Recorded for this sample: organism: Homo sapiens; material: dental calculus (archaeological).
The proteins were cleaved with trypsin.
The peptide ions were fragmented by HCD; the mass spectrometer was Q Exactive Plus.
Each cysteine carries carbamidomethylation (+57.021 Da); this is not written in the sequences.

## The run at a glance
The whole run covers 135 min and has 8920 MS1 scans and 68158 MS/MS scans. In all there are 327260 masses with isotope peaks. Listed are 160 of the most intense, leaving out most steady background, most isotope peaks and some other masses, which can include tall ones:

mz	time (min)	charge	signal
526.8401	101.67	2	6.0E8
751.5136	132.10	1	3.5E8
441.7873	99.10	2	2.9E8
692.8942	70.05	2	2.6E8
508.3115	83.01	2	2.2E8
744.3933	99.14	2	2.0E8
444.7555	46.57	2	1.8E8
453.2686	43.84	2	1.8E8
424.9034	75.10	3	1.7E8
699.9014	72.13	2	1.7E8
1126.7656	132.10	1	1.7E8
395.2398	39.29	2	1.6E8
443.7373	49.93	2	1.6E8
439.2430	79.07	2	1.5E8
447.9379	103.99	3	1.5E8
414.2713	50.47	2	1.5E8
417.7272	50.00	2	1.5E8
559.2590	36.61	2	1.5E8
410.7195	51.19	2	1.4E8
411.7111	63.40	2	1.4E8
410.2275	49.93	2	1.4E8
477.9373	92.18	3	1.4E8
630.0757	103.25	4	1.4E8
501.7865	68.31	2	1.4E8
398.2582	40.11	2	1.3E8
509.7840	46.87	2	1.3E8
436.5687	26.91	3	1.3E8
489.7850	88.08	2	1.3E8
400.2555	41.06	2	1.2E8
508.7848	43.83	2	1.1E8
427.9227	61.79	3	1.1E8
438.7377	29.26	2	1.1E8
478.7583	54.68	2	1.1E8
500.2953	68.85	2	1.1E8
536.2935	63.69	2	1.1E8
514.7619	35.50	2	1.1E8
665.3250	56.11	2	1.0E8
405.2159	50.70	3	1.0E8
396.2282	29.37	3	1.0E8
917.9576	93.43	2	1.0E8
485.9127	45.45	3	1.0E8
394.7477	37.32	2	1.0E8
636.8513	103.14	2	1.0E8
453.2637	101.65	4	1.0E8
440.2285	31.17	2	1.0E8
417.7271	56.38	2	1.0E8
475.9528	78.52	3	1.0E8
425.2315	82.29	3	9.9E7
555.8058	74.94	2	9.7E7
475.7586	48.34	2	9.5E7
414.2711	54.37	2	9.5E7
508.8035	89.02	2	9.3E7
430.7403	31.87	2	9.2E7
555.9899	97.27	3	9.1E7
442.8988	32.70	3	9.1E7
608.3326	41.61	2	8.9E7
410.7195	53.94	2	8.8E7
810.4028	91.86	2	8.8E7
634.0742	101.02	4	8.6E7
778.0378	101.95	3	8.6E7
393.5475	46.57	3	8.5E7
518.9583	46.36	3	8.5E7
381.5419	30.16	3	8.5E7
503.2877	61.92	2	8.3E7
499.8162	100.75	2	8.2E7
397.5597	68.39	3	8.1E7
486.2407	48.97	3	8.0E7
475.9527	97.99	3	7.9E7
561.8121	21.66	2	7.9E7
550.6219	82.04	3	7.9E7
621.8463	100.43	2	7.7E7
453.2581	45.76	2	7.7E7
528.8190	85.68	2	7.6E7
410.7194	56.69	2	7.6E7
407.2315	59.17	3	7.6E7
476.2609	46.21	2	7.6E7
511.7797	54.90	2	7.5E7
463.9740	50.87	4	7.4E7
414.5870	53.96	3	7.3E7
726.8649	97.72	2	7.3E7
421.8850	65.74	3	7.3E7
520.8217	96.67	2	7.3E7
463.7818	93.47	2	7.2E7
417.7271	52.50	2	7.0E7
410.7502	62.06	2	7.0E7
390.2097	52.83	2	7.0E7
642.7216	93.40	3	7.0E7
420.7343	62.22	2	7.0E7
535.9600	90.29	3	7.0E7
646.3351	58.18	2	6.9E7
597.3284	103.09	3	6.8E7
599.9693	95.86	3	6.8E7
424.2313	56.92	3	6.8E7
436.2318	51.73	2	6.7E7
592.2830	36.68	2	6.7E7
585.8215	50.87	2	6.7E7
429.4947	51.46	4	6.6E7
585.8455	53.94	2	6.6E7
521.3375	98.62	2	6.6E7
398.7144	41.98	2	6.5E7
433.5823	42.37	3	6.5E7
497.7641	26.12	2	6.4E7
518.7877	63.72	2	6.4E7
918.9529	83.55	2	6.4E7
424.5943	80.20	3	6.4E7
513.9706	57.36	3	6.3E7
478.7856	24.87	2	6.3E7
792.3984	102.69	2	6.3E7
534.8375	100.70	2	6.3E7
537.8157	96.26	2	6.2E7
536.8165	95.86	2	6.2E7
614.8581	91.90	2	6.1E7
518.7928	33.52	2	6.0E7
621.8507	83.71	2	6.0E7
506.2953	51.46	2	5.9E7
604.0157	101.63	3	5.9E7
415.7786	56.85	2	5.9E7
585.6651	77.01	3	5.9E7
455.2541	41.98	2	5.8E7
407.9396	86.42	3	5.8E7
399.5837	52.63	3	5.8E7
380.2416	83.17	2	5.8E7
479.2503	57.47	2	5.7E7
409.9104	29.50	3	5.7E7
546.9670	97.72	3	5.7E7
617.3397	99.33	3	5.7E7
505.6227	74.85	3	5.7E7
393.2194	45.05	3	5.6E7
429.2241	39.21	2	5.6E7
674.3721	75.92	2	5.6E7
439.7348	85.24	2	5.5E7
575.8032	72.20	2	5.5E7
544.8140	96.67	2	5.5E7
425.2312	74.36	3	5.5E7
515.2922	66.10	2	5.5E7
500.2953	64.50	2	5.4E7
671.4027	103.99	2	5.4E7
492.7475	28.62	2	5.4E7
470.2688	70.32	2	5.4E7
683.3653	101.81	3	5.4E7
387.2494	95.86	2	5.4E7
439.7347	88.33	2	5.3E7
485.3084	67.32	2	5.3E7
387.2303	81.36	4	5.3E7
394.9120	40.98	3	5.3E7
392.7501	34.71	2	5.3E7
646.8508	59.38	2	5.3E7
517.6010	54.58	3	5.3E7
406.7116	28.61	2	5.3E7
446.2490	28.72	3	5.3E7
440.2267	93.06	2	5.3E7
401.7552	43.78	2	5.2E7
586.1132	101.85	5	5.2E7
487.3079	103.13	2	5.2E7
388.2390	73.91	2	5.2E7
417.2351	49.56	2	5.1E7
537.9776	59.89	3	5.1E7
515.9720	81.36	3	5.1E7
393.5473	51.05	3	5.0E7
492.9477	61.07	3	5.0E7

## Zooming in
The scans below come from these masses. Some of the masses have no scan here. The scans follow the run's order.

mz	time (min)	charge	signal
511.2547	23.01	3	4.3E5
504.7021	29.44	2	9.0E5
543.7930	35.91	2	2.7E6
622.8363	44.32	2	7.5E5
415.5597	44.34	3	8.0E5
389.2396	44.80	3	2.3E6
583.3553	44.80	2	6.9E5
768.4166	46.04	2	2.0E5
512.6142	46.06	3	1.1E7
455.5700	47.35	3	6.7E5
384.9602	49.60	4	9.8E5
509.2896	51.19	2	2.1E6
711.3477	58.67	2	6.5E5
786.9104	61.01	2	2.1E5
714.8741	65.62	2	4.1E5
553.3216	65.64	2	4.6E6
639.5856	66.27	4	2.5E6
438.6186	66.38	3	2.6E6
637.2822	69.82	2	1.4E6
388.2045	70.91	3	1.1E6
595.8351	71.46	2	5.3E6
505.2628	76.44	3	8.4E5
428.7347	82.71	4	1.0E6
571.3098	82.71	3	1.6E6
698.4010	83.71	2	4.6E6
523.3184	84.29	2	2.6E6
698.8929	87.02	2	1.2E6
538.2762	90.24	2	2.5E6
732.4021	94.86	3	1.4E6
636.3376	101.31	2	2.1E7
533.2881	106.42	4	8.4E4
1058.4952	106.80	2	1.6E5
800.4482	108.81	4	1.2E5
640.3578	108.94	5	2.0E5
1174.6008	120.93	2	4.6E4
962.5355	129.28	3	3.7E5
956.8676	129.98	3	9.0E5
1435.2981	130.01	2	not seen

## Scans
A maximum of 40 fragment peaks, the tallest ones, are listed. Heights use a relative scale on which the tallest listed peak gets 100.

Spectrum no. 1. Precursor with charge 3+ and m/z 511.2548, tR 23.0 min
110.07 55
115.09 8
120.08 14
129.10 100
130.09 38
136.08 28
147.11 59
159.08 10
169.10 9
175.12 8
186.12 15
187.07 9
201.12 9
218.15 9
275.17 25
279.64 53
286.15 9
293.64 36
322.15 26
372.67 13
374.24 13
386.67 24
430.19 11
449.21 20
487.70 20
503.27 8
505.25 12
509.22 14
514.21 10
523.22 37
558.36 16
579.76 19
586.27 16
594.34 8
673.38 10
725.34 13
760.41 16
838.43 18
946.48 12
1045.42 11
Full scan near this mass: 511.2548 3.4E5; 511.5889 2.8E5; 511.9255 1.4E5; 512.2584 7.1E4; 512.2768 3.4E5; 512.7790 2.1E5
Ions assigned:
* 147.11 = y1
* 218.15 = y2
* 275.17 = y3
* 374.24 = y4
* 558.36 = y6
* 673.38 = y7
* 760.41 = y8
* 946.48 = y10
* 286.15 = b2
* 449.21 = b3
* 586.27 = b4
* 293.64 = b4++
* 322.15 = b5++
* 386.67 = b6++
* 430.19 = b7++
* 487.70 = b8++
* 523.22 = b9++
* 579.76 = b10++
* 129.10 = y1-H2O
* 130.09 = y1-NH3
* 201.12 = y2-NH3
* 514.21 = b9-H2O++
* 505.25 = prec-H2O+++
* 159.08 = internal GE-CO
* 187.07 = internal GE
* 110.07 = imm. H
* 136.08 = imm. Y
Suggested sequence: REYHGESDALVGAK [0.99]

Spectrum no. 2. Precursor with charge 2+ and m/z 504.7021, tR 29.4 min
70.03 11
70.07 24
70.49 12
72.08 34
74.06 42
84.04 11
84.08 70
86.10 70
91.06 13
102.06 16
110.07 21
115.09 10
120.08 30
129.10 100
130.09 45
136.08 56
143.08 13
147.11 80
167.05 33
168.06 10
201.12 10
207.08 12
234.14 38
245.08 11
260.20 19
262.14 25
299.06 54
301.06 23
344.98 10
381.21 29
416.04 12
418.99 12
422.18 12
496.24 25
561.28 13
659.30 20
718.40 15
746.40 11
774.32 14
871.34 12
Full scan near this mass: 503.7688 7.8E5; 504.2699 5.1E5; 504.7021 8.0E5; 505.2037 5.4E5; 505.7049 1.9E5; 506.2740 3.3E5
Ions assigned:
* 147.11 = y1
* 234.14 = y2
* 381.21 = y3
* 496.24 = y4
* 659.30 = y5
* 774.32 = y6
* 129.10 = y1-H2O
* 130.09 = y1-NH3
* 422.18 = y7-H2O++
* 207.08 = a2
* 84.08 = imm. K-NH3
* 120.08 = imm. F
* 136.08 = imm. Y
Suggested sequence: M[Oxidation]SDYDFSK [0.99]

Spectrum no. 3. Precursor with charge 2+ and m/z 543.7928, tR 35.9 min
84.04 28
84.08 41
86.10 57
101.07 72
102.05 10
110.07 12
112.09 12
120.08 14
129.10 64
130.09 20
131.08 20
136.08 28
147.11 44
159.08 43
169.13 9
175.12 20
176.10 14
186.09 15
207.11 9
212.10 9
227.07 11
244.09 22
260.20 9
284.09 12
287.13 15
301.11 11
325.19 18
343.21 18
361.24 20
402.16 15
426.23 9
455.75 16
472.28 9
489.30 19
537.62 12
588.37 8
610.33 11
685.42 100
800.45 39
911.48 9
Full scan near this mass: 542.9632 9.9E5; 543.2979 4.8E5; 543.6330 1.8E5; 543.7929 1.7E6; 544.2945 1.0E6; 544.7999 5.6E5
Ions assigned:
* 147.11 = y1
* 260.20 = y2
* 361.24 = y3
* 489.30 = y4
* 588.37 = y5
* 685.42 = y6
* 343.21 = y6++
* 800.45 = y7
* 159.08 = b2
* 287.13 = b3
* 402.16 = b4
* 129.10 = y1-H2O
* 130.09 = y1-NH3
* 472.28 = y4-NH3
* 911.48 = y8-NH3
* 455.75 = y8-H2O++
* 131.08 = a2
* 186.09 = internal GQ
* 244.09 = internal QD
* 301.11 = internal GQD
* 325.19 = internal PVQ
* 426.23 = internal PVQT
* 84.04 = imm. Q-NH3
* 84.08 = imm. K-NH3
* 86.10 = imm. L/I
* 101.07 = imm. Q
Suggested sequence: TGQDPVQTLK [0.99]

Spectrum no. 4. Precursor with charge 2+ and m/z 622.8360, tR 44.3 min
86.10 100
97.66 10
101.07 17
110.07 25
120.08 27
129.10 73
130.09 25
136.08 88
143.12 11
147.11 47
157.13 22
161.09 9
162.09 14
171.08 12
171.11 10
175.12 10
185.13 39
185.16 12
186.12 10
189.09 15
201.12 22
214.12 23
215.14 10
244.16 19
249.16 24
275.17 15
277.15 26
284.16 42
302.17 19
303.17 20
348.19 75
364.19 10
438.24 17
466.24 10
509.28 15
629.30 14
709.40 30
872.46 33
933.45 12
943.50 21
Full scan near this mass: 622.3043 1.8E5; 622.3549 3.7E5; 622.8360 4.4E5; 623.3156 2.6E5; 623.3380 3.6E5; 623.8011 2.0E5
Ions assigned:
* 147.11 = y1
* 244.16 = y2
* 438.24 = y4
* 509.28 = y5
* 709.40 = y7
* 872.46 = y8
* 943.50 = y9
* 189.09 = b2
* 302.17 = b3
* 129.10 = y1-H2O
* 130.09 = y1-NH3
* 303.17 = y6-NH3++
* 171.08 = b2-H2O
* 284.16 = b3-H2O
* 161.09 = a2
* 157.13 = internal LA-CO
* 185.13 = internal LA
* 201.12 = internal SI
* 215.14 = internal TL
* 348.19 = internal LAY
* 364.19 = internal YSI
* 86.10 = imm. L/I
* 110.07 = imm. H
* 136.08 = imm. Y
Suggested sequence: STLAYSIAGHPK [0.99]

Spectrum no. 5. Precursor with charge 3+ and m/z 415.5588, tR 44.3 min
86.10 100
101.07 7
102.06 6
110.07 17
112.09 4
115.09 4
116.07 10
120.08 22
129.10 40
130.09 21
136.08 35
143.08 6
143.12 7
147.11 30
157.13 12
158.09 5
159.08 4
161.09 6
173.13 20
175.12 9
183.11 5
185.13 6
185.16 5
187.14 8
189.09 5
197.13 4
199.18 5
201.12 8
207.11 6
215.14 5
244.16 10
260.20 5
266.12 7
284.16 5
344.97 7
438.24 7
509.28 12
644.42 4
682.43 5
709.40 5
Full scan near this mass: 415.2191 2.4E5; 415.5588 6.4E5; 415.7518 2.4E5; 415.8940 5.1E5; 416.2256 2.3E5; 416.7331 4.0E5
Same neutral mass as scan 4, at another charge and at about the same time. Shared peaks include that scan's b2, y1, y2, y4, y5 and y7.
Ions assigned:
* 147.11 = y1
* 244.16 = y2
* 438.24 = y4
* 509.28 = y5
* 709.40 = y7
* 189.09 = b2
* 129.10 = y1-H2O
* 130.09 = y1-NH3
* 284.16 = b3-H2O
* 161.09 = a2
* 157.13 = internal LA-CO
* 173.13 = internal SI-CO
* 183.11 = internal SI-H2O
* 185.13 = internal LA
* 187.14 = internal TL-CO
* 197.13 = internal TL-H2O
* 201.12 = internal SI
* 215.14 = internal TL
* 266.12 = internal AGH
* 86.10 = imm. L/I
* 110.07 = imm. H
* 136.08 = imm. Y
Suggested sequence: STLAYSIAGHPK [0.90]; alternatively STLSYAIAGHPK [0.05]
Different peptides fit this precursor.

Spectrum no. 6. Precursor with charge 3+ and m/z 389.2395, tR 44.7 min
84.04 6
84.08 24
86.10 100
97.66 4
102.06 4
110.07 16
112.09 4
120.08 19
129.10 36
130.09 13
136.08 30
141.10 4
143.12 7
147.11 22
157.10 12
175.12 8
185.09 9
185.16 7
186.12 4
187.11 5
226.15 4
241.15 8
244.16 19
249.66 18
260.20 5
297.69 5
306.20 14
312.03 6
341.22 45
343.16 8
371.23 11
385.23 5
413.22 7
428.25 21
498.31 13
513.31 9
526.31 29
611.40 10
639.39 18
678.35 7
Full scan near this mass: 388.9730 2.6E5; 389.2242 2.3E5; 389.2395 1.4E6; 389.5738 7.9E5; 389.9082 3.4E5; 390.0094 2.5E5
Ions assigned:
* 147.11 = y1
* 244.16 = y2
* 341.22 = y3
* 428.25 = y4
* 413.22 = b4
* 526.31 = b5
* 639.39 = b6
* 129.10 = y1-H2O
* 130.09 = y1-NH3
* 226.15 = y2-H2O
* 385.23 = a4
* 498.31 = a5
* 611.40 = a6
* 157.10 = internal SP-CO
* 185.09 = internal SP
* 187.11 = internal VS
* 84.04 = imm. Q-NH3
* 84.08 = imm. K-NH3
* 86.10 = imm. L/I
* 112.09 = imm. R-NH3
Suggested sequence: GQRALIVSPPK [0.99]

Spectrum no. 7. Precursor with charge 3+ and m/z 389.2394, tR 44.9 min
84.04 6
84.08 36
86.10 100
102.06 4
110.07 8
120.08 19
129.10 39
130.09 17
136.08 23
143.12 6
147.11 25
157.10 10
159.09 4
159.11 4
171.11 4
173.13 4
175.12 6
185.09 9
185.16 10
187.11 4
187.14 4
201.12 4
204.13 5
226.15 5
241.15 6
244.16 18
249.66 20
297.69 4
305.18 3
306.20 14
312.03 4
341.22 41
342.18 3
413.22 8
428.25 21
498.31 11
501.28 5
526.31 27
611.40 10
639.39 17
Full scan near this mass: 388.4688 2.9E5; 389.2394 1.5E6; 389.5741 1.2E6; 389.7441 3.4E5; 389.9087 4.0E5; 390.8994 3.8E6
The same precursor as scan 6 and at about the same time. Shared peaks include scan 6's b4, b5, b6, y1, y2, y3 and y4.
Ions assigned:
* 147.11 = y1
* 244.16 = y2
* 341.22 = y3
* 171.11 = y3++
* 428.25 = y4
* 413.22 = b4
* 526.31 = b5
* 639.39 = b6
* 129.10 = y1-H2O
* 130.09 = y1-NH3
* 226.15 = y2-H2O
* 498.31 = a5
* 611.40 = a6
* 157.10 = internal SP-CO
* 159.11 = internal VS-CO
* 185.09 = internal SP
* 187.11 = internal VS
* 84.04 = imm. Q-NH3
* 84.08 = imm. K-NH3
* 86.10 = imm. L/I
Suggested sequence: GQRALIVSPPK [0.99]

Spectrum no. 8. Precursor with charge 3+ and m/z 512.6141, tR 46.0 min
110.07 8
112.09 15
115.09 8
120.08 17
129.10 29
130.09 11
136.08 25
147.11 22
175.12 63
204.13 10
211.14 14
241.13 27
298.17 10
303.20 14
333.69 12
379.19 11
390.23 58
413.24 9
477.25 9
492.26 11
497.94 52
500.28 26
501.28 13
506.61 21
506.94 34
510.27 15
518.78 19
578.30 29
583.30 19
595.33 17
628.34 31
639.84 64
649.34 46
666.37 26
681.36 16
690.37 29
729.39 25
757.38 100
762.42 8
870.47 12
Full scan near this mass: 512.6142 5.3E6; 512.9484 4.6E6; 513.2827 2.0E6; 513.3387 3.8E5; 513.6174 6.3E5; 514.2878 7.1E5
Ions assigned:
* 175.12 = y1
* 595.33 = y4
* 298.17 = y4++
* 666.37 = y5
* 333.69 = y5++
* 390.23 = y6++
* 518.78 = y8++
* 583.30 = y9++
* 639.84 = y10++
* 500.28 = b4
* 628.34 = b5
* 757.38 = b6
* 379.19 = b6++
* 870.47 = b7
* 681.36 = b11++
* 477.25 = y3-NH3
* 578.30 = y4-NH3
* 649.34 = y5-NH3
* 762.42 = y6-NH3
* 510.27 = y8-NH3++
* 241.13 = b2-NH3
* 729.39 = a6
* 506.61 = prec-H2O+++
* 506.94 = prec-NH3+++
* 112.09 = imm. R-NH3
* 136.08 = imm. Y
Suggested sequence: TRLEQEIATYRR [0.99]

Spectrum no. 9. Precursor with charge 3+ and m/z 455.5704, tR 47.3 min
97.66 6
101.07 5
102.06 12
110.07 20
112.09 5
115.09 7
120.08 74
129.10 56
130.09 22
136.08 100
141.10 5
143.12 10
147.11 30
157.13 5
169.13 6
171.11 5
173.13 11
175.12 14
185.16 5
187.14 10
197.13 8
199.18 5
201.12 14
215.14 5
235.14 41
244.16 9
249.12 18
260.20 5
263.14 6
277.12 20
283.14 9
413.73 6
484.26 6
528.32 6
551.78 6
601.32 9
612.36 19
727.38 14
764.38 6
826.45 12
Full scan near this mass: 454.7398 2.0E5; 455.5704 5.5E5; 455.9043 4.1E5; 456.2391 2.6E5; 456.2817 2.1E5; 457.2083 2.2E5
Ions assigned:
* 147.11 = y1
* 612.36 = y5
* 727.38 = y6
* 826.45 = y7
* 413.73 = y7++
* 551.78 = y9++
* 601.32 = y10++
* 263.14 = b2
* 129.10 = y1-H2O
* 130.09 = y1-NH3
* 235.14 = a2
* 249.12 = internal FE-CO
* 277.12 = internal FE
* 102.06 = imm. E
* 110.07 = imm. H
* 112.09 = imm. R-NH3
* 120.08 = imm. F
* 136.08 = imm. Y
Suggested sequence: YVFEVDTRAHK [0.99]

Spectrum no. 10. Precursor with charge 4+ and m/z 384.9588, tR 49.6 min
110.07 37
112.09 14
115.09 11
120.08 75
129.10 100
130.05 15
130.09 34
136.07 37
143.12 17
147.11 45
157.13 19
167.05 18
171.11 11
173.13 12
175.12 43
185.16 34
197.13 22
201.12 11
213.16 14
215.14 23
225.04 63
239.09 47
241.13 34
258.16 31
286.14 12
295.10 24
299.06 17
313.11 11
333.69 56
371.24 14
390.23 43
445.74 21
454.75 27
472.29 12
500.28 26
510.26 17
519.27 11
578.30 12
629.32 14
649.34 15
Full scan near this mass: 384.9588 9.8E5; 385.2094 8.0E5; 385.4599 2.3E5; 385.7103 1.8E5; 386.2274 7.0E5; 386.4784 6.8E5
Relative to scan 8, the neutral mass is about 0.99 Da heavier. Shared peaks include that scan's b4, y1, y5++ and y6++. Moved by the same mass, divided by the ion's charge: scan 8's b5 to 629.32, y8++ to 519.27.
Ions assigned:
* 175.12 = y1
* 333.69 = y5++
* 390.23 = y6++
* 454.75 = y7++
* 519.27 = y8++
* 258.16 = b2
* 371.24 = b3
* 500.28 = b4
* 629.32 = b5
* 578.30 = y4-NH3
* 649.34 = y5-NH3
* 445.74 = y7-H2O++
* 510.26 = y8-H2O++
* 241.13 = b2-NH3
* 472.29 = a4
* 112.09 = imm. R-NH3
* 136.07 = imm. Y
Suggested sequence: TRLEQ[Deamidated]EIATYRR [0.99]

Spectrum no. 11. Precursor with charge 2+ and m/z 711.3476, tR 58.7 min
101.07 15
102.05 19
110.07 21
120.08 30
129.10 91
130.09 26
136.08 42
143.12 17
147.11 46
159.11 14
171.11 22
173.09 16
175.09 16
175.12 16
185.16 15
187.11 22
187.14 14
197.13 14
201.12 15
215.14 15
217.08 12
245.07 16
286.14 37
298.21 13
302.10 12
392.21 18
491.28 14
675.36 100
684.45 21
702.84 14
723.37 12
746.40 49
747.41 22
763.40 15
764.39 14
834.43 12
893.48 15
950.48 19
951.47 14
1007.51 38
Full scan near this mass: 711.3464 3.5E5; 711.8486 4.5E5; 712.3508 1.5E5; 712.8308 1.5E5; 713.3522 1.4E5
Ions assigned:
* 147.11 = y1
* 392.21 = y4
* 491.28 = y5
* 675.36 = y7
* 746.40 = y8
* 893.48 = y9
* 950.48 = y10
* 1007.51 = y11
* 171.11 = b2
* 286.14 = b3
* 129.10 = y1-H2O
* 130.09 = y1-NH3
* 143.12 = a2
* 702.84 = prec-NH3++
* 159.11 = internal SV-CO
* 187.11 = internal SV
* 217.08 = internal DE-CO
* 245.07 = internal DE
* 302.10 = internal GDE
* 102.05 = imm. E
* 120.08 = imm. F
Suggested sequence: LGDEGGFAPSVGSTK [0.99]

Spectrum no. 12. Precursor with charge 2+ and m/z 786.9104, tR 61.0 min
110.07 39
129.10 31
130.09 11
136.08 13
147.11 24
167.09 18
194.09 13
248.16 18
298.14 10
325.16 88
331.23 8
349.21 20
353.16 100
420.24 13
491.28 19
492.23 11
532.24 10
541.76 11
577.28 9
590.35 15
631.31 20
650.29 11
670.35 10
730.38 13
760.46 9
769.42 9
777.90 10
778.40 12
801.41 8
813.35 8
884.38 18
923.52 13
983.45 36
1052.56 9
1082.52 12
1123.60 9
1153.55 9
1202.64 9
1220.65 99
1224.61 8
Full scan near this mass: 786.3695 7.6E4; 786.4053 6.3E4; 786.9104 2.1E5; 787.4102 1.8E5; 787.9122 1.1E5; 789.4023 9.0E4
Ions assigned:
* 147.11 = y1
* 248.16 = y2
* 349.21 = y3
* 420.24 = y4
* 491.28 = y5
* 590.35 = y6
* 760.46 = y8
* 923.52 = y9
* 1052.56 = y10
* 1123.60 = y11
* 1220.65 = y12
* 353.16 = b4
* 650.29 = b7
* 813.35 = b8
* 884.38 = b9
* 983.45 = b10
* 492.23 = b10++
* 1082.52 = b11
* 541.76 = b11++
* 1153.55 = b12
* 577.28 = b12++
* 1224.61 = b13
* 129.10 = y1-H2O
* 130.09 = y1-NH3
* 1202.64 = y12-H2O
* 670.35 = y13-H2O++
* 325.16 = a4
* 777.90 = prec-H2O++
* 778.40 = prec-NH3++
* 298.14 = internal PAE
* 532.24 = internal PAEYA
* 631.31 = internal PAEYAV
* 110.07 = imm. H
* 136.08 = imm. Y
Suggested sequence: TGGHPAEYAVVAATTK [0.90]

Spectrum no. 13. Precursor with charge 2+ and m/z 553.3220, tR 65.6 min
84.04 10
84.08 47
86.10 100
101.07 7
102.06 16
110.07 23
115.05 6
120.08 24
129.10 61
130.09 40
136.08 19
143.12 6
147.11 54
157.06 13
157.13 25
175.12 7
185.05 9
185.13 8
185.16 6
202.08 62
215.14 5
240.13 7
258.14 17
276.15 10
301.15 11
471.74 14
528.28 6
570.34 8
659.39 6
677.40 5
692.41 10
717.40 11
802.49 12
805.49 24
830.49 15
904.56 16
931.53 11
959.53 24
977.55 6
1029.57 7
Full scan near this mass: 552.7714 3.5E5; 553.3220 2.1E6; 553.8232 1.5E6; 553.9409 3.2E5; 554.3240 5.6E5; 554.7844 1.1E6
Ions assigned:
* 147.11 = y1
* 276.15 = y2
* 692.41 = y5
* 805.49 = y6
* 904.56 = y7
* 202.08 = b2
* 301.15 = b3
* 570.34 = b5
* 717.40 = b6
* 830.49 = b7
* 959.53 = b8
* 129.10 = y1-H2O
* 130.09 = y1-NH3
* 258.14 = y2-H2O
* 185.05 = b2-NH3
* 802.49 = a7
* 931.53 = a8
* 84.04 = imm. E-H2O
* 84.08 = imm. K-NH3
* 86.10 = imm. L/I
* 102.06 = imm. E
* 120.08 = imm. F
Suggested sequence: SNVIRFLEK [0.99]

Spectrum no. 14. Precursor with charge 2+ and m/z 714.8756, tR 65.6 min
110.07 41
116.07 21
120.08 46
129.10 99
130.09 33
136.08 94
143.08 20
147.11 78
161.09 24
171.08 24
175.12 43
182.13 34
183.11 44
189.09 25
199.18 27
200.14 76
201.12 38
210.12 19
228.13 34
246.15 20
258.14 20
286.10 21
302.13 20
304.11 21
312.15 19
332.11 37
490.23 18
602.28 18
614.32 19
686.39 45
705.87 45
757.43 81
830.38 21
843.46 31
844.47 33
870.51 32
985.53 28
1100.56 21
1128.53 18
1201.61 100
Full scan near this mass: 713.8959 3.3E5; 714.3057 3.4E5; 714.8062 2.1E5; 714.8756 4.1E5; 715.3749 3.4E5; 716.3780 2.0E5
Ions assigned:
* 175.12 = y1
* 246.15 = y2
* 686.39 = y6
* 757.43 = y7
* 870.51 = y8
* 985.53 = y9
* 1100.56 = y10
* 1201.61 = y11
* 228.13 = b2
* 210.12 = b2-H2O
* 312.15 = b3-NH3
* 200.14 = a2
* 705.87 = prec-H2O++
* 332.11 = internal TDD
Suggested sequence: QVTDDIANQVVAR [0.99]

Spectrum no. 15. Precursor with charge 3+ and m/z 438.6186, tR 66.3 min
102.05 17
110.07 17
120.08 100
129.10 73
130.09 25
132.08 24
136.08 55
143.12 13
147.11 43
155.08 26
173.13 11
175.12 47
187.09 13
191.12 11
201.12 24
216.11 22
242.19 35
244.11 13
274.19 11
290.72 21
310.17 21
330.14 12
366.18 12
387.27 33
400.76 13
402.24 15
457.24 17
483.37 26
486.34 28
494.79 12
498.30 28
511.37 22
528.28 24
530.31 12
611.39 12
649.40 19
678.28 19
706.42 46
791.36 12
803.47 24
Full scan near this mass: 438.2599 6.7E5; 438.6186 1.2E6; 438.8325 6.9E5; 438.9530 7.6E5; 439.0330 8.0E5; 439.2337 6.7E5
Ions assigned:
* 175.12 = y1
* 274.19 = y2
* 387.27 = y3
* 486.34 = y4
* 649.40 = y5
* 706.42 = y6
* 803.47 = y7
* 402.24 = y7++
* 511.37 = b4
* 483.37 = a4
* 136.08 = imm. Y
Suggested sequence: RKLLPGYVLVR [0.99]

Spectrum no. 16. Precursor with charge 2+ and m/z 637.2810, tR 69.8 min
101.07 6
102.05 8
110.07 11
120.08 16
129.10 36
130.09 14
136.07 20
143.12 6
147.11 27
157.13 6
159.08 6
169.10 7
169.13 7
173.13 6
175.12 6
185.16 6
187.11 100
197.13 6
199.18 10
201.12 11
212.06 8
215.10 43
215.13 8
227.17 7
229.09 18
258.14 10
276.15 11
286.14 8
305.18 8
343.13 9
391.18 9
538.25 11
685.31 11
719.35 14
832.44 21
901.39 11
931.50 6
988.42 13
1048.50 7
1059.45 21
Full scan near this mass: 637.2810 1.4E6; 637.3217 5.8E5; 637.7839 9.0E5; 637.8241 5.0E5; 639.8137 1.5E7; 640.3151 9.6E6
Ions assigned:
* 147.11 = y1
* 276.15 = y2
* 391.18 = y3
* 538.25 = y4
* 685.31 = y5
* 901.39 = y7
* 988.42 = y8
* 1059.45 = y9
* 215.10 = b2
* 286.14 = b3
* 129.10 = y1-H2O
* 130.09 = y1-NH3
* 187.11 = a2
* 258.14 = a3
* 159.08 = internal AS
* 102.05 = imm. E
* 120.08 = imm. F
Suggested sequence: DVASSEFFDEK [0.99]

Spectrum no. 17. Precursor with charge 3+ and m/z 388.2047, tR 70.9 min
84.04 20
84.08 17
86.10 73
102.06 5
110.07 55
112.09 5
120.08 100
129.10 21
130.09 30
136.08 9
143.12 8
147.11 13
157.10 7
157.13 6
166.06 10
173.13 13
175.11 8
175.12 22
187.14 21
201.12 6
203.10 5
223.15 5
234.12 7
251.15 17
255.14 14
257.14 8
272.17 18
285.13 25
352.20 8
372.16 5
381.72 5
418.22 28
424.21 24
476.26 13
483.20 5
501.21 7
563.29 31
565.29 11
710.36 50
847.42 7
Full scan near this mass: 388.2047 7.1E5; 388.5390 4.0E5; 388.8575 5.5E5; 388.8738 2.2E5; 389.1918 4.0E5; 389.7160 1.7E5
Ions assigned:
* 175.12 = y1
* 272.17 = y2
* 476.26 = y4
* 563.29 = y5
* 710.36 = y6
* 847.42 = y7
* 424.21 = y7++
* 203.10 = b2
* 255.14 = y2-NH3
* 175.11 = a2
* 223.15 = internal LH-CO
* 251.15 = internal LH
* 257.14 = internal HF-CO
* 285.13 = internal HF
* 352.20 = internal TLH
* 372.16 = internal HFS
* 86.10 = imm. L/I
* 110.07 = imm. H
* 112.09 = imm. R-NH3
* 120.08 = imm. F
Suggested sequence: TTLHFSGFPR [0.99]

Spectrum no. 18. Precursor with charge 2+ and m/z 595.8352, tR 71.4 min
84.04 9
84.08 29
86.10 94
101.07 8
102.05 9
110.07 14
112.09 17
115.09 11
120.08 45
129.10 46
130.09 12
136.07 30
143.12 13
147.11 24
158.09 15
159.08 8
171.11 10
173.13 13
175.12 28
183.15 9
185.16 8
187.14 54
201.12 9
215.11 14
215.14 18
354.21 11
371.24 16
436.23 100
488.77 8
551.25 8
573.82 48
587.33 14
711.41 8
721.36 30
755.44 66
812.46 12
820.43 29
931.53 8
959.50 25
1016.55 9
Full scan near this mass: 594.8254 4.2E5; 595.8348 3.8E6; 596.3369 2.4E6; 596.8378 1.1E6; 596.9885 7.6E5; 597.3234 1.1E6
Ions assigned: no ion series assigned
Suggested sequence: no peptide assigned

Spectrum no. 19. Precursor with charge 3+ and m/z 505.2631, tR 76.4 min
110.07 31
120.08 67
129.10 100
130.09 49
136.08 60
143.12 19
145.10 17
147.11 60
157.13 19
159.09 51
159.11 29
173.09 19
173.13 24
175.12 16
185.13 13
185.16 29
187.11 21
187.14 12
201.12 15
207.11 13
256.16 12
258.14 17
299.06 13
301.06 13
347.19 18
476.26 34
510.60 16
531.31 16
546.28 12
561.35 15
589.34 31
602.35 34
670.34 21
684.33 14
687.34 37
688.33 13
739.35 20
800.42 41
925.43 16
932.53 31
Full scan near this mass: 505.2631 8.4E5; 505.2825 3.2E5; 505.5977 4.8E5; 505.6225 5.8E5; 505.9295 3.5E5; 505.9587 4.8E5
Ions assigned:
* 147.11 = y1
* 739.35 = y5
* 925.43 = y6
* 476.26 = b4
* 589.34 = b5
* 546.28 = b8++
* 684.33 = b10++
* 129.10 = y1-H2O
* 130.09 = y1-NH3
* 258.14 = y2-H2O
* 670.34 = y10-H2O++
* 561.35 = a5
* 120.08 = imm. F
* 159.09 = imm. W
Suggested sequence: RFTALWCRFEK [0.99]
Looks chimeric with: SVNRTELIAAIAEK, 3+, precursor 505.62. Ions: b2 187.11, y3 347.19, y5 531.31, y6 602.35, b6 687.34, b7 800.42

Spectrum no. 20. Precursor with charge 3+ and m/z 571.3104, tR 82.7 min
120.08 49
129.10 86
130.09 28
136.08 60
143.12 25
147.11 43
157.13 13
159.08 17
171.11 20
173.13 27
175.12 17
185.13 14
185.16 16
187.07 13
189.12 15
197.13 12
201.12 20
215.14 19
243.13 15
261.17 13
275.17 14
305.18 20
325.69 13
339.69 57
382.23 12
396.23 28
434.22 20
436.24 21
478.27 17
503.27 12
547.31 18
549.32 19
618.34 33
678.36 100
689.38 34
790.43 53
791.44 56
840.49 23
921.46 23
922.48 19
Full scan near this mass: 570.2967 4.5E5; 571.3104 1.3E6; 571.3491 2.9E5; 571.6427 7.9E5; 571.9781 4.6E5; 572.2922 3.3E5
Ions assigned:
* 147.11 = y1
* 305.18 = y3
* 434.22 = y4
* 547.31 = y5
* 618.34 = y6
* 689.38 = y7
* 790.43 = y8
* 921.46 = y9
* 436.24 = b4
* 549.32 = b5
* 275.17 = b5++
* 678.36 = b6
* 339.69 = b6++
* 791.44 = b7
* 396.23 = b7++
* 129.10 = y1-H2O
* 130.09 = y1-NH3
* 201.12 = y2-NH3
* 503.27 = b9-H2O++
* 157.13 = internal AL-CO
* 159.08 = internal SA
* 185.13 = internal AL
* 215.14 = internal LE-CO
* 243.13 = internal LE
Suggested sequence: ARHALEIMTAAIESAK [0.99]

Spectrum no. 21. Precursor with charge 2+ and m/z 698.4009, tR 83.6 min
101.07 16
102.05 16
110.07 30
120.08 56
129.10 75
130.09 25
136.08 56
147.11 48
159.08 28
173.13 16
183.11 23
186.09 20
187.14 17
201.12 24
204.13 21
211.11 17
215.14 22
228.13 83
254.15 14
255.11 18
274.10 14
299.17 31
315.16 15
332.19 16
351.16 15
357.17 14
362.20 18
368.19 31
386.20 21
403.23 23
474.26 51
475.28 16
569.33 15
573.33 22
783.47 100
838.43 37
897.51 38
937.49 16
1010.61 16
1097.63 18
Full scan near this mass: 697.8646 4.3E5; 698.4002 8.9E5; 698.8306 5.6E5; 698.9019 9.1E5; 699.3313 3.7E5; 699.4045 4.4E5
Ions assigned:
* 147.11 = y1
* 204.13 = y2
* 332.19 = y3
* 403.23 = y4
* 474.26 = y5
* 573.33 = y6
* 783.47 = y8
* 897.51 = y9
* 1097.63 = y11
* 228.13 = b2
* 299.17 = b3
* 386.20 = b4
* 129.10 = y1-H2O
* 130.09 = y1-NH3
* 315.16 = y3-NH3
* 211.11 = b2-NH3
* 368.19 = b4-H2O
* 159.08 = internal AS
* 173.13 = internal SL-CO
* 183.11 = internal SL-H2O
* 186.09 = internal NA
* 201.12 = internal SL
* 101.07 = imm. Q
Suggested sequence: INASLNPLVAAQGK [0.99]

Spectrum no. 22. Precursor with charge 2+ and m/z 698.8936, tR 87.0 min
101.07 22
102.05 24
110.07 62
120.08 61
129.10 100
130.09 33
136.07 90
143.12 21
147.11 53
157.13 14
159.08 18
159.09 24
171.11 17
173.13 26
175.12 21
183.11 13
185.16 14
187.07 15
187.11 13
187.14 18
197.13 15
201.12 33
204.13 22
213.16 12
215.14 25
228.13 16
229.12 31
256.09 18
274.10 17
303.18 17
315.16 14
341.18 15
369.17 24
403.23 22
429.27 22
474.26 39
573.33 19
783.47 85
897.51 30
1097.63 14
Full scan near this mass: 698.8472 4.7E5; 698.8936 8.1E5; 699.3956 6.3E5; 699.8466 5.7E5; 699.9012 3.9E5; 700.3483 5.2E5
Relative to scan 21, the neutral mass is about 0.99 Da heavier. Shared peaks include that scan's y1, y2, y4, y5, y6, y8, y9 and y11. Shifted by that mass: scan 21's b2 to 229.12.
Ions assigned:
* 147.11 = y1
* 204.13 = y2
* 403.23 = y4
* 474.26 = y5
* 573.33 = y6
* 783.47 = y8
* 897.51 = y9
* 1097.63 = y11
* 229.12 = b2
* 129.10 = y1-H2O
* 130.09 = y1-NH3
* 187.11 = y2-NH3
* 315.16 = y3-NH3
* 369.17 = b4-H2O
* 201.12 = a2
* 256.09 = internal N[Deamidated]AS-H2O
* 274.10 = internal N[Deamidated]AS
* 101.07 = imm. Q
Suggested sequence: IN[Deamidated]ASLNPLVAAQGK [0.98]

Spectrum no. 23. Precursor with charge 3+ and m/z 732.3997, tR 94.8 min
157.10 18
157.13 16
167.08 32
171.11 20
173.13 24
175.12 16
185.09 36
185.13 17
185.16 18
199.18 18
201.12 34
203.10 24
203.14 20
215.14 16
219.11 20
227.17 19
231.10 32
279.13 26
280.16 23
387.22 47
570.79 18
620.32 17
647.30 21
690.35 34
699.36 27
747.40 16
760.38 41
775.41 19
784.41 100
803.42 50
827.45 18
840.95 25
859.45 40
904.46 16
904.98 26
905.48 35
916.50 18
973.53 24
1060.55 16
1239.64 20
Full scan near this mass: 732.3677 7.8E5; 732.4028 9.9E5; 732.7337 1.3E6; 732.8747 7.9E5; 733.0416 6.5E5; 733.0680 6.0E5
Ions assigned:
* 203.14 = y2
* 387.22 = y4
* 570.79 = b10++
* 1239.64 = b11
* 620.32 = b11++
* 699.36 = b13++
* 784.41 = b15++
* 840.95 = b16++
* 904.98 = b17++
* 185.13 = y2-H2O
* 690.35 = b13-H2O++
* 775.41 = b15-H2O++
* 905.48 = b17++ isotope
Suggested sequence: VSSPAYREHLVGTLGLQPSLA [0.90]

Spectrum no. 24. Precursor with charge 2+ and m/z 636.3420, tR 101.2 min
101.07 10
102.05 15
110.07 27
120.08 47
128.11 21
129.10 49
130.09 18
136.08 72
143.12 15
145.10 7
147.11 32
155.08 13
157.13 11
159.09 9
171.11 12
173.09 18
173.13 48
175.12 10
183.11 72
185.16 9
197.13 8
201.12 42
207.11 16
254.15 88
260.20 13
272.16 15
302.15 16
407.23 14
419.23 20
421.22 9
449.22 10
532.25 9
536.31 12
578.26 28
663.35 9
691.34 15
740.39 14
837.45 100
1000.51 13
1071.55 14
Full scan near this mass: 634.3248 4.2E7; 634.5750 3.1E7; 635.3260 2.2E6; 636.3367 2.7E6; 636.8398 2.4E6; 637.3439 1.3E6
Ions assigned:
* 147.11 = y1
* 260.20 = y2
* 536.31 = y4
* 740.39 = y6
* 837.45 = y7
* 419.23 = y7++
* 1000.51 = y8
* 1071.55 = y9
* 201.12 = b2
* 272.16 = b3
* 129.10 = y1-H2O
* 130.09 = y1-NH3
* 183.11 = b2-H2O
* 254.15 = b3-H2O
* 173.13 = a2
* 145.10 = internal TA-CO
* 155.08 = internal PG
* 173.09 = internal TA
* 302.15 = internal PGF
* 449.22 = internal PGFF
* 578.26 = internal PGFFE
* 691.34 = internal PGFFEL
* 102.05 = imm. E
* 120.08 = imm. F
* 136.08 = imm. Y
Suggested sequence: VTAYPGFFELK [0.90]

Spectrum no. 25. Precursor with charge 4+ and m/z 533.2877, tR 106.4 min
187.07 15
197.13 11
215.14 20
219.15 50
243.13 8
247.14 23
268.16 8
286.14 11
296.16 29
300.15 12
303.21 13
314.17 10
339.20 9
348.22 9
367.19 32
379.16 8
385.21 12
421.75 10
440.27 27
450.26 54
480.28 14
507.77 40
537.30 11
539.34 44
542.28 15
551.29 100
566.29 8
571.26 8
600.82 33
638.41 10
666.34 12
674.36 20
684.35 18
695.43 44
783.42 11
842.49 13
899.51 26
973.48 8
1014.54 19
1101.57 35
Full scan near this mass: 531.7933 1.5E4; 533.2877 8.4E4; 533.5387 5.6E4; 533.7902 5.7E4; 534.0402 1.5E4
Ions assigned: no ion series assigned
Suggested sequence: unassigned

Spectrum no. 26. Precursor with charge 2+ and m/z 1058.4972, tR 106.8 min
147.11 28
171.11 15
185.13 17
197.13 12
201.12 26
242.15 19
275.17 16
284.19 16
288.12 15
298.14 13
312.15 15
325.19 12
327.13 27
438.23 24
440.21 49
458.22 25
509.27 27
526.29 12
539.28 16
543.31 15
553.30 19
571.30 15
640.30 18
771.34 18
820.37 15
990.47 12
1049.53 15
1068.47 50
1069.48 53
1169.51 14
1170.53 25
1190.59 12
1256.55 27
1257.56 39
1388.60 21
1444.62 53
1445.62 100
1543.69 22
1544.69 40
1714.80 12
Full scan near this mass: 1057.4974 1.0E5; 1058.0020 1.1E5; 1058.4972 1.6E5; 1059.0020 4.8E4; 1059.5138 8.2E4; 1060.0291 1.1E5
Ions assigned:
* 147.11 = y1
* 275.17 = y3
* 438.23 = y4
* 509.27 = y5
* 640.30 = y6
* 771.34 = y7
* 1068.47 = y10
* 1169.51 = y11
* 1256.55 = y12
* 1444.62 = y14
* 1543.69 = y15
* 201.12 = b2
* 458.22 = b5
* 571.30 = b6
* 820.37 = y16-NH3++
* 312.15 = b3-H2O
* 440.21 = b5-H2O
* 553.30 = b6-H2O
* 543.31 = a6
* 171.11 = internal GL
* 242.15 = internal AGL
* 288.12 = internal SEA
* 298.14 = internal PAE
* 1069.48 = y10 isotope
* 1257.56 = y12 isotope
* 1445.62 = y14 isotope
* 1544.69 = y15 isotope
Suggested sequence: LSEAGLVGMSTPAEMMAYGAK via the M+2 peak [0.90]

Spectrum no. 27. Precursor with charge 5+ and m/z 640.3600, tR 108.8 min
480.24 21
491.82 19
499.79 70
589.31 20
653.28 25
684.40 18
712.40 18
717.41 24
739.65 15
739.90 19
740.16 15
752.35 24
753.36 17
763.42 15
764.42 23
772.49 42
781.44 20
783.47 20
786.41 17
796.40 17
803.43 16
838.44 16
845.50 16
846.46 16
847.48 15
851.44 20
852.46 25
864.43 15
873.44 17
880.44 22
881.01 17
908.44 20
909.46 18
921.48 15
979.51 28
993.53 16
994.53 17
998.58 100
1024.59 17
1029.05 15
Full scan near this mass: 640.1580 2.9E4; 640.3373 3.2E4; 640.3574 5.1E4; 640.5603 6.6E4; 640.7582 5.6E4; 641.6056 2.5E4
Ions assigned:
* 589.31 = y5
* 717.41 = y6
* 998.58 = y9
* 499.79 = y9++
* 845.50 = y16++
* 881.01 = y17++
* 1024.59 = y20++
Suggested sequence: AAVDSDVHVVGVSSLAAGHLTLVPALKEELAK via the M+1 peak [0.60]

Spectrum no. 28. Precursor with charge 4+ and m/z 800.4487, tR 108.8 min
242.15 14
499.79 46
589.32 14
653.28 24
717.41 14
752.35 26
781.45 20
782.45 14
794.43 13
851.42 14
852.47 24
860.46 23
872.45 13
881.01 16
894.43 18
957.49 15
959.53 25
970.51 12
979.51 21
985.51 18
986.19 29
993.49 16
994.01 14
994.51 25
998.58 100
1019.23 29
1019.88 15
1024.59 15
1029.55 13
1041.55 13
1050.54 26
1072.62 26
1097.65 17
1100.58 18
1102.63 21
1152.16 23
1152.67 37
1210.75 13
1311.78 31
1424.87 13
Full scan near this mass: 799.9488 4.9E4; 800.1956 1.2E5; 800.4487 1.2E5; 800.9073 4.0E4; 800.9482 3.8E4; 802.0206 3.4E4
Ions assigned:
* 589.32 = y5
* 717.41 = y6
* 998.58 = y9
* 499.79 = y9++
* 1097.65 = y10
* 1210.75 = y11
* 1311.78 = y12
* 1424.87 = y13
* 881.01 = y17++
* 1024.59 = y20++
* 1102.63 = y22++
* 1152.16 = y23++
* 242.15 = b3
* 894.43 = b9
* 993.49 = b10
* 994.01 = b21++
* 1050.54 = b22++
* 1041.55 = b22-H2O++
* 994.51 = b21++ isotope
* 1152.67 = y23++ isotope
Suggested sequence: AAVDSDVHVVGVSSLAAGHLTLVPALKEELAK via the M+2 peak [0.90]

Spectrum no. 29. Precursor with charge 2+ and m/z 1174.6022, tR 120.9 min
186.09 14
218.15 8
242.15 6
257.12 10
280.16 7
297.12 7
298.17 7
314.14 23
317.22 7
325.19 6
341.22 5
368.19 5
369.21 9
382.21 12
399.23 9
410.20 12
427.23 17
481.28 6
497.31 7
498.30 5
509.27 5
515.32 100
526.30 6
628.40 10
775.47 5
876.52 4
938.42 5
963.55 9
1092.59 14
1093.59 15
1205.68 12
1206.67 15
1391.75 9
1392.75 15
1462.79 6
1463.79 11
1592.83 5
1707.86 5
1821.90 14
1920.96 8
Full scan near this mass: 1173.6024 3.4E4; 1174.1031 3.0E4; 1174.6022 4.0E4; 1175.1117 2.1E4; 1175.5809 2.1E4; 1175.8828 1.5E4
Ions assigned:
* 218.15 = y2
* 317.22 = y3
* 515.32 = y5
* 628.40 = y6
* 775.47 = y7
* 876.52 = y8
* 963.55 = y9
* 1092.59 = y10
* 1205.68 = y11
* 1391.75 = y12
* 1462.79 = y13
* 1920.96 = y17
* 186.09 = b2
* 257.12 = b3
* 314.14 = b4
* 427.23 = b5
* 526.30 = b6
* 497.31 = y5-H2O
* 297.12 = b4-NH3
* 410.20 = b5-NH3
* 509.27 = b6-NH3
* 938.42 = b10-H2O
* 399.23 = a5
* 498.30 = a6
* 242.15 = internal AGL
* 280.16 = internal PTV-H2O
* 298.17 = internal PTV
* 341.22 = internal AGLV
* 369.21 = internal PTVA
* 1093.59 = y10 isotope
* 1206.67 = y11 isotope
* 1392.75 = y12 isotope
* 1463.79 = y13 isotope
Suggested sequence: NAAGLVN[Deamidated]DEAWIESTFIPTVAK via the M+1 peak [0.65]; alternatively NAAGLVNDEAWIESTFIPTVAK via the M+2 peak [0.25]
Deamidation and a 13C precursor both add about 1 Da.

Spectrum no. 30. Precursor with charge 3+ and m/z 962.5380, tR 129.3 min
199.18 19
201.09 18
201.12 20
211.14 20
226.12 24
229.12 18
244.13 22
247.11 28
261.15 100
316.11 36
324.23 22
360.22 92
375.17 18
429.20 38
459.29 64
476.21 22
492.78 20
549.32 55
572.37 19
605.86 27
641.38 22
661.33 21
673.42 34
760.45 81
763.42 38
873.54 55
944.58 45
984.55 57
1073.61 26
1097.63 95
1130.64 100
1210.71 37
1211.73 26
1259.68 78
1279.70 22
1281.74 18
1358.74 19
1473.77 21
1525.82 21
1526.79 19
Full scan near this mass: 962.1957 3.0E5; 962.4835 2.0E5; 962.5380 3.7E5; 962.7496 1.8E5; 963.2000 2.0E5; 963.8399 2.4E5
Ions assigned:
* 261.15 = y2
* 360.22 = y3
* 459.29 = y4
* 572.37 = y5
* 673.42 = y6
* 760.45 = y7
* 873.54 = y8
* 944.58 = y9
* 1073.61 = y10
* 1130.64 = y11
* 1259.68 = y12
* 1358.74 = y13
* 1473.77 = y14
* 247.11 = b2
* 375.17 = b3
* 476.21 = b4
* 661.33 = b6
* 984.55 = b9
* 492.78 = b9++
* 1097.63 = b10
* 549.32 = b10++
* 1210.71 = b11
* 605.86 = b11++
* 1281.74 = b12
* 641.38 = b12++
* 1525.82 = b14
* 763.42 = b14++
* 244.13 = y2-NH3
* 201.09 = internal AE
* 201.12 = internal LS
* 211.14 = internal PL
* 229.12 = internal VE
* 316.11 = internal AED
* 324.23 = internal PLL
* 429.20 = internal IAED
Suggested sequence: VM[Oxidation]QTGKPLLIIAEDVEGEALSTLVVNK via the M+2 peak [0.90]

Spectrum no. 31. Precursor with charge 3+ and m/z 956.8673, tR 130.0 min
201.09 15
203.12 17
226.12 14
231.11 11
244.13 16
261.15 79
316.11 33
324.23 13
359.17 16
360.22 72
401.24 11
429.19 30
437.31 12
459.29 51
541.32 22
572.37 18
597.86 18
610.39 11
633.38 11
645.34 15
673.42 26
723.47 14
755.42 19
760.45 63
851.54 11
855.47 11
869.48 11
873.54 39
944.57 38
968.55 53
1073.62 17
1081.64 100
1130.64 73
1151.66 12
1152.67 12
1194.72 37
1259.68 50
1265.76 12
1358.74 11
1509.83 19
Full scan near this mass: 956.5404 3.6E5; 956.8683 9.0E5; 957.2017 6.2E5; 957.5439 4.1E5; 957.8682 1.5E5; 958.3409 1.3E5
Ions assigned:
* 261.15 = y2
* 360.22 = y3
* 459.29 = y4
* 572.37 = y5
* 673.42 = y6
* 760.45 = y7
* 873.54 = y8
* 944.57 = y9
* 1073.62 = y10
* 1130.64 = y11
* 1259.68 = y12
* 1358.74 = y13
* 231.11 = b2
* 359.17 = b3
* 645.34 = b6
* 855.47 = b8
* 968.55 = b9
* 1081.64 = b10
* 541.32 = b10++
* 1194.72 = b11
* 597.86 = b11++
* 1265.76 = b12
* 633.38 = b12++
* 1509.83 = b14
* 755.42 = b14++
* 869.48 = b16++
* 244.13 = y2-NH3
* 203.12 = a2
* 201.09 = internal AE
* 316.11 = internal AED
* 324.23 = internal PLL
* 401.24 = internal STLV
* 429.19 = internal IAED
* 437.31 = internal PLLI
Suggested sequence: VMQTGKPLLIIAEDVEGEALSTLVVNK via the M+1 peak [0.99]

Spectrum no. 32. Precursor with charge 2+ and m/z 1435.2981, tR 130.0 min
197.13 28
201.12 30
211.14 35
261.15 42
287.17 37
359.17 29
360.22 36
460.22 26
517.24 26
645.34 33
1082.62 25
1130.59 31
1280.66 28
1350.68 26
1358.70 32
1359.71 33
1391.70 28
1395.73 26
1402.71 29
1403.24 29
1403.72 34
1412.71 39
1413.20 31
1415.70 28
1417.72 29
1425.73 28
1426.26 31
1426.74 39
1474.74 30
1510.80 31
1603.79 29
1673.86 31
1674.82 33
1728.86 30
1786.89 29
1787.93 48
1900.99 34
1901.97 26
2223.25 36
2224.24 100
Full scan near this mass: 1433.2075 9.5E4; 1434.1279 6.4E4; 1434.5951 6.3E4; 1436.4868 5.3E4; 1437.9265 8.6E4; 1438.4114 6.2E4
Ions assigned:
* 261.15 = y2
* 360.22 = y3
* 1673.86 = y16
* 2223.25 = y21
* 359.17 = b3
* 460.22 = b4
* 517.24 = b5
* 645.34 = b6
Suggested sequence: VMQTGKPLLIIAEDVEGEALSTLVVNK via the M+2 peak [0.75]; alternatively VMQTGKPLLIIAEDVEGEALSTLVVN[Deamidated]K via the M+1 peak [0.15]
Deamidation and a 13C precursor both add about 1 Da.

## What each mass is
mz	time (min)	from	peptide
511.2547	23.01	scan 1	REYHGESDALVGAK
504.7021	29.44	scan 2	M[Oxidation]SDYDFSK
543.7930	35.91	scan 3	TGQDPVQTLK
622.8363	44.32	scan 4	STLAYSIAGHPK
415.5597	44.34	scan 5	STLAYSIAGHPK
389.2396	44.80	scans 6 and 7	GQRALIVSPPK
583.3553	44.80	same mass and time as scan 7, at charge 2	GQRALIVSPPK
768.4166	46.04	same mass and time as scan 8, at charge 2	TRLEQEIATYRR
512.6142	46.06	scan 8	TRLEQEIATYRR
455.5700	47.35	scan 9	YVFEVDTRAHK
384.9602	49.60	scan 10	TRLEQ[Deamidated]EIATYRR
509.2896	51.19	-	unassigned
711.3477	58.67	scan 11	LGDEGGFAPSVGSTK
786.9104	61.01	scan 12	TGGHPAEYAVVAATTK
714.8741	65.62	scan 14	QVTDDIANQVVAR
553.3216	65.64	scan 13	SNVIRFLEK
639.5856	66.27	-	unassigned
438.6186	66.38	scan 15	RKLLPGYVLVR
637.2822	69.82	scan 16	DVASSEFFDEK
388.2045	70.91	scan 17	TTLHFSGFPR
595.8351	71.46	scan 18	unassigned
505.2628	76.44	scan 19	RFTALWCRFEK
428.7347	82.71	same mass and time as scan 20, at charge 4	ARHALEIMTAAIESAK
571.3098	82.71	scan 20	ARHALEIMTAAIESAK
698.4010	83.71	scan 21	INASLNPLVAAQGK
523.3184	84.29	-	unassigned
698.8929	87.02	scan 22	IN[Deamidated]ASLNPLVAAQGK
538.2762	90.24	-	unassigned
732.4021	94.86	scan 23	VSSPAYREHLVGTLGLQPSLA
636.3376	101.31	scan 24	VTAYPGFFELK
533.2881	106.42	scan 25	unassigned
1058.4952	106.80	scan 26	LSEAGLVGMSTPAEMMAYGAK via the M+2 peak
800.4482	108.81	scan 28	AAVDSDVHVVGVSSLAAGHLTLVPALKEELAK via the M+2 peak
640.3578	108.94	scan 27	AAVDSDVHVVGVSSLAAGHLTLVPALKEELAK via the M+1 peak (uncertain)
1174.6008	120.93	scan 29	NAAGLVN[Deamidated]DEAWIESTFIPTVAK via the M+1 peak (uncertain)
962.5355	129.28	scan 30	VM[Oxidation]QTGKPLLIIAEDVEGEALSTLVVNK via the M+2 peak
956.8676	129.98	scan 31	VMQTGKPLLIIAEDVEGEALSTLVVNK via the M+1 peak
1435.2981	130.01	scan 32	VMQTGKPLLIIAEDVEGEALSTLVVNK via the M+2 peak (uncertain)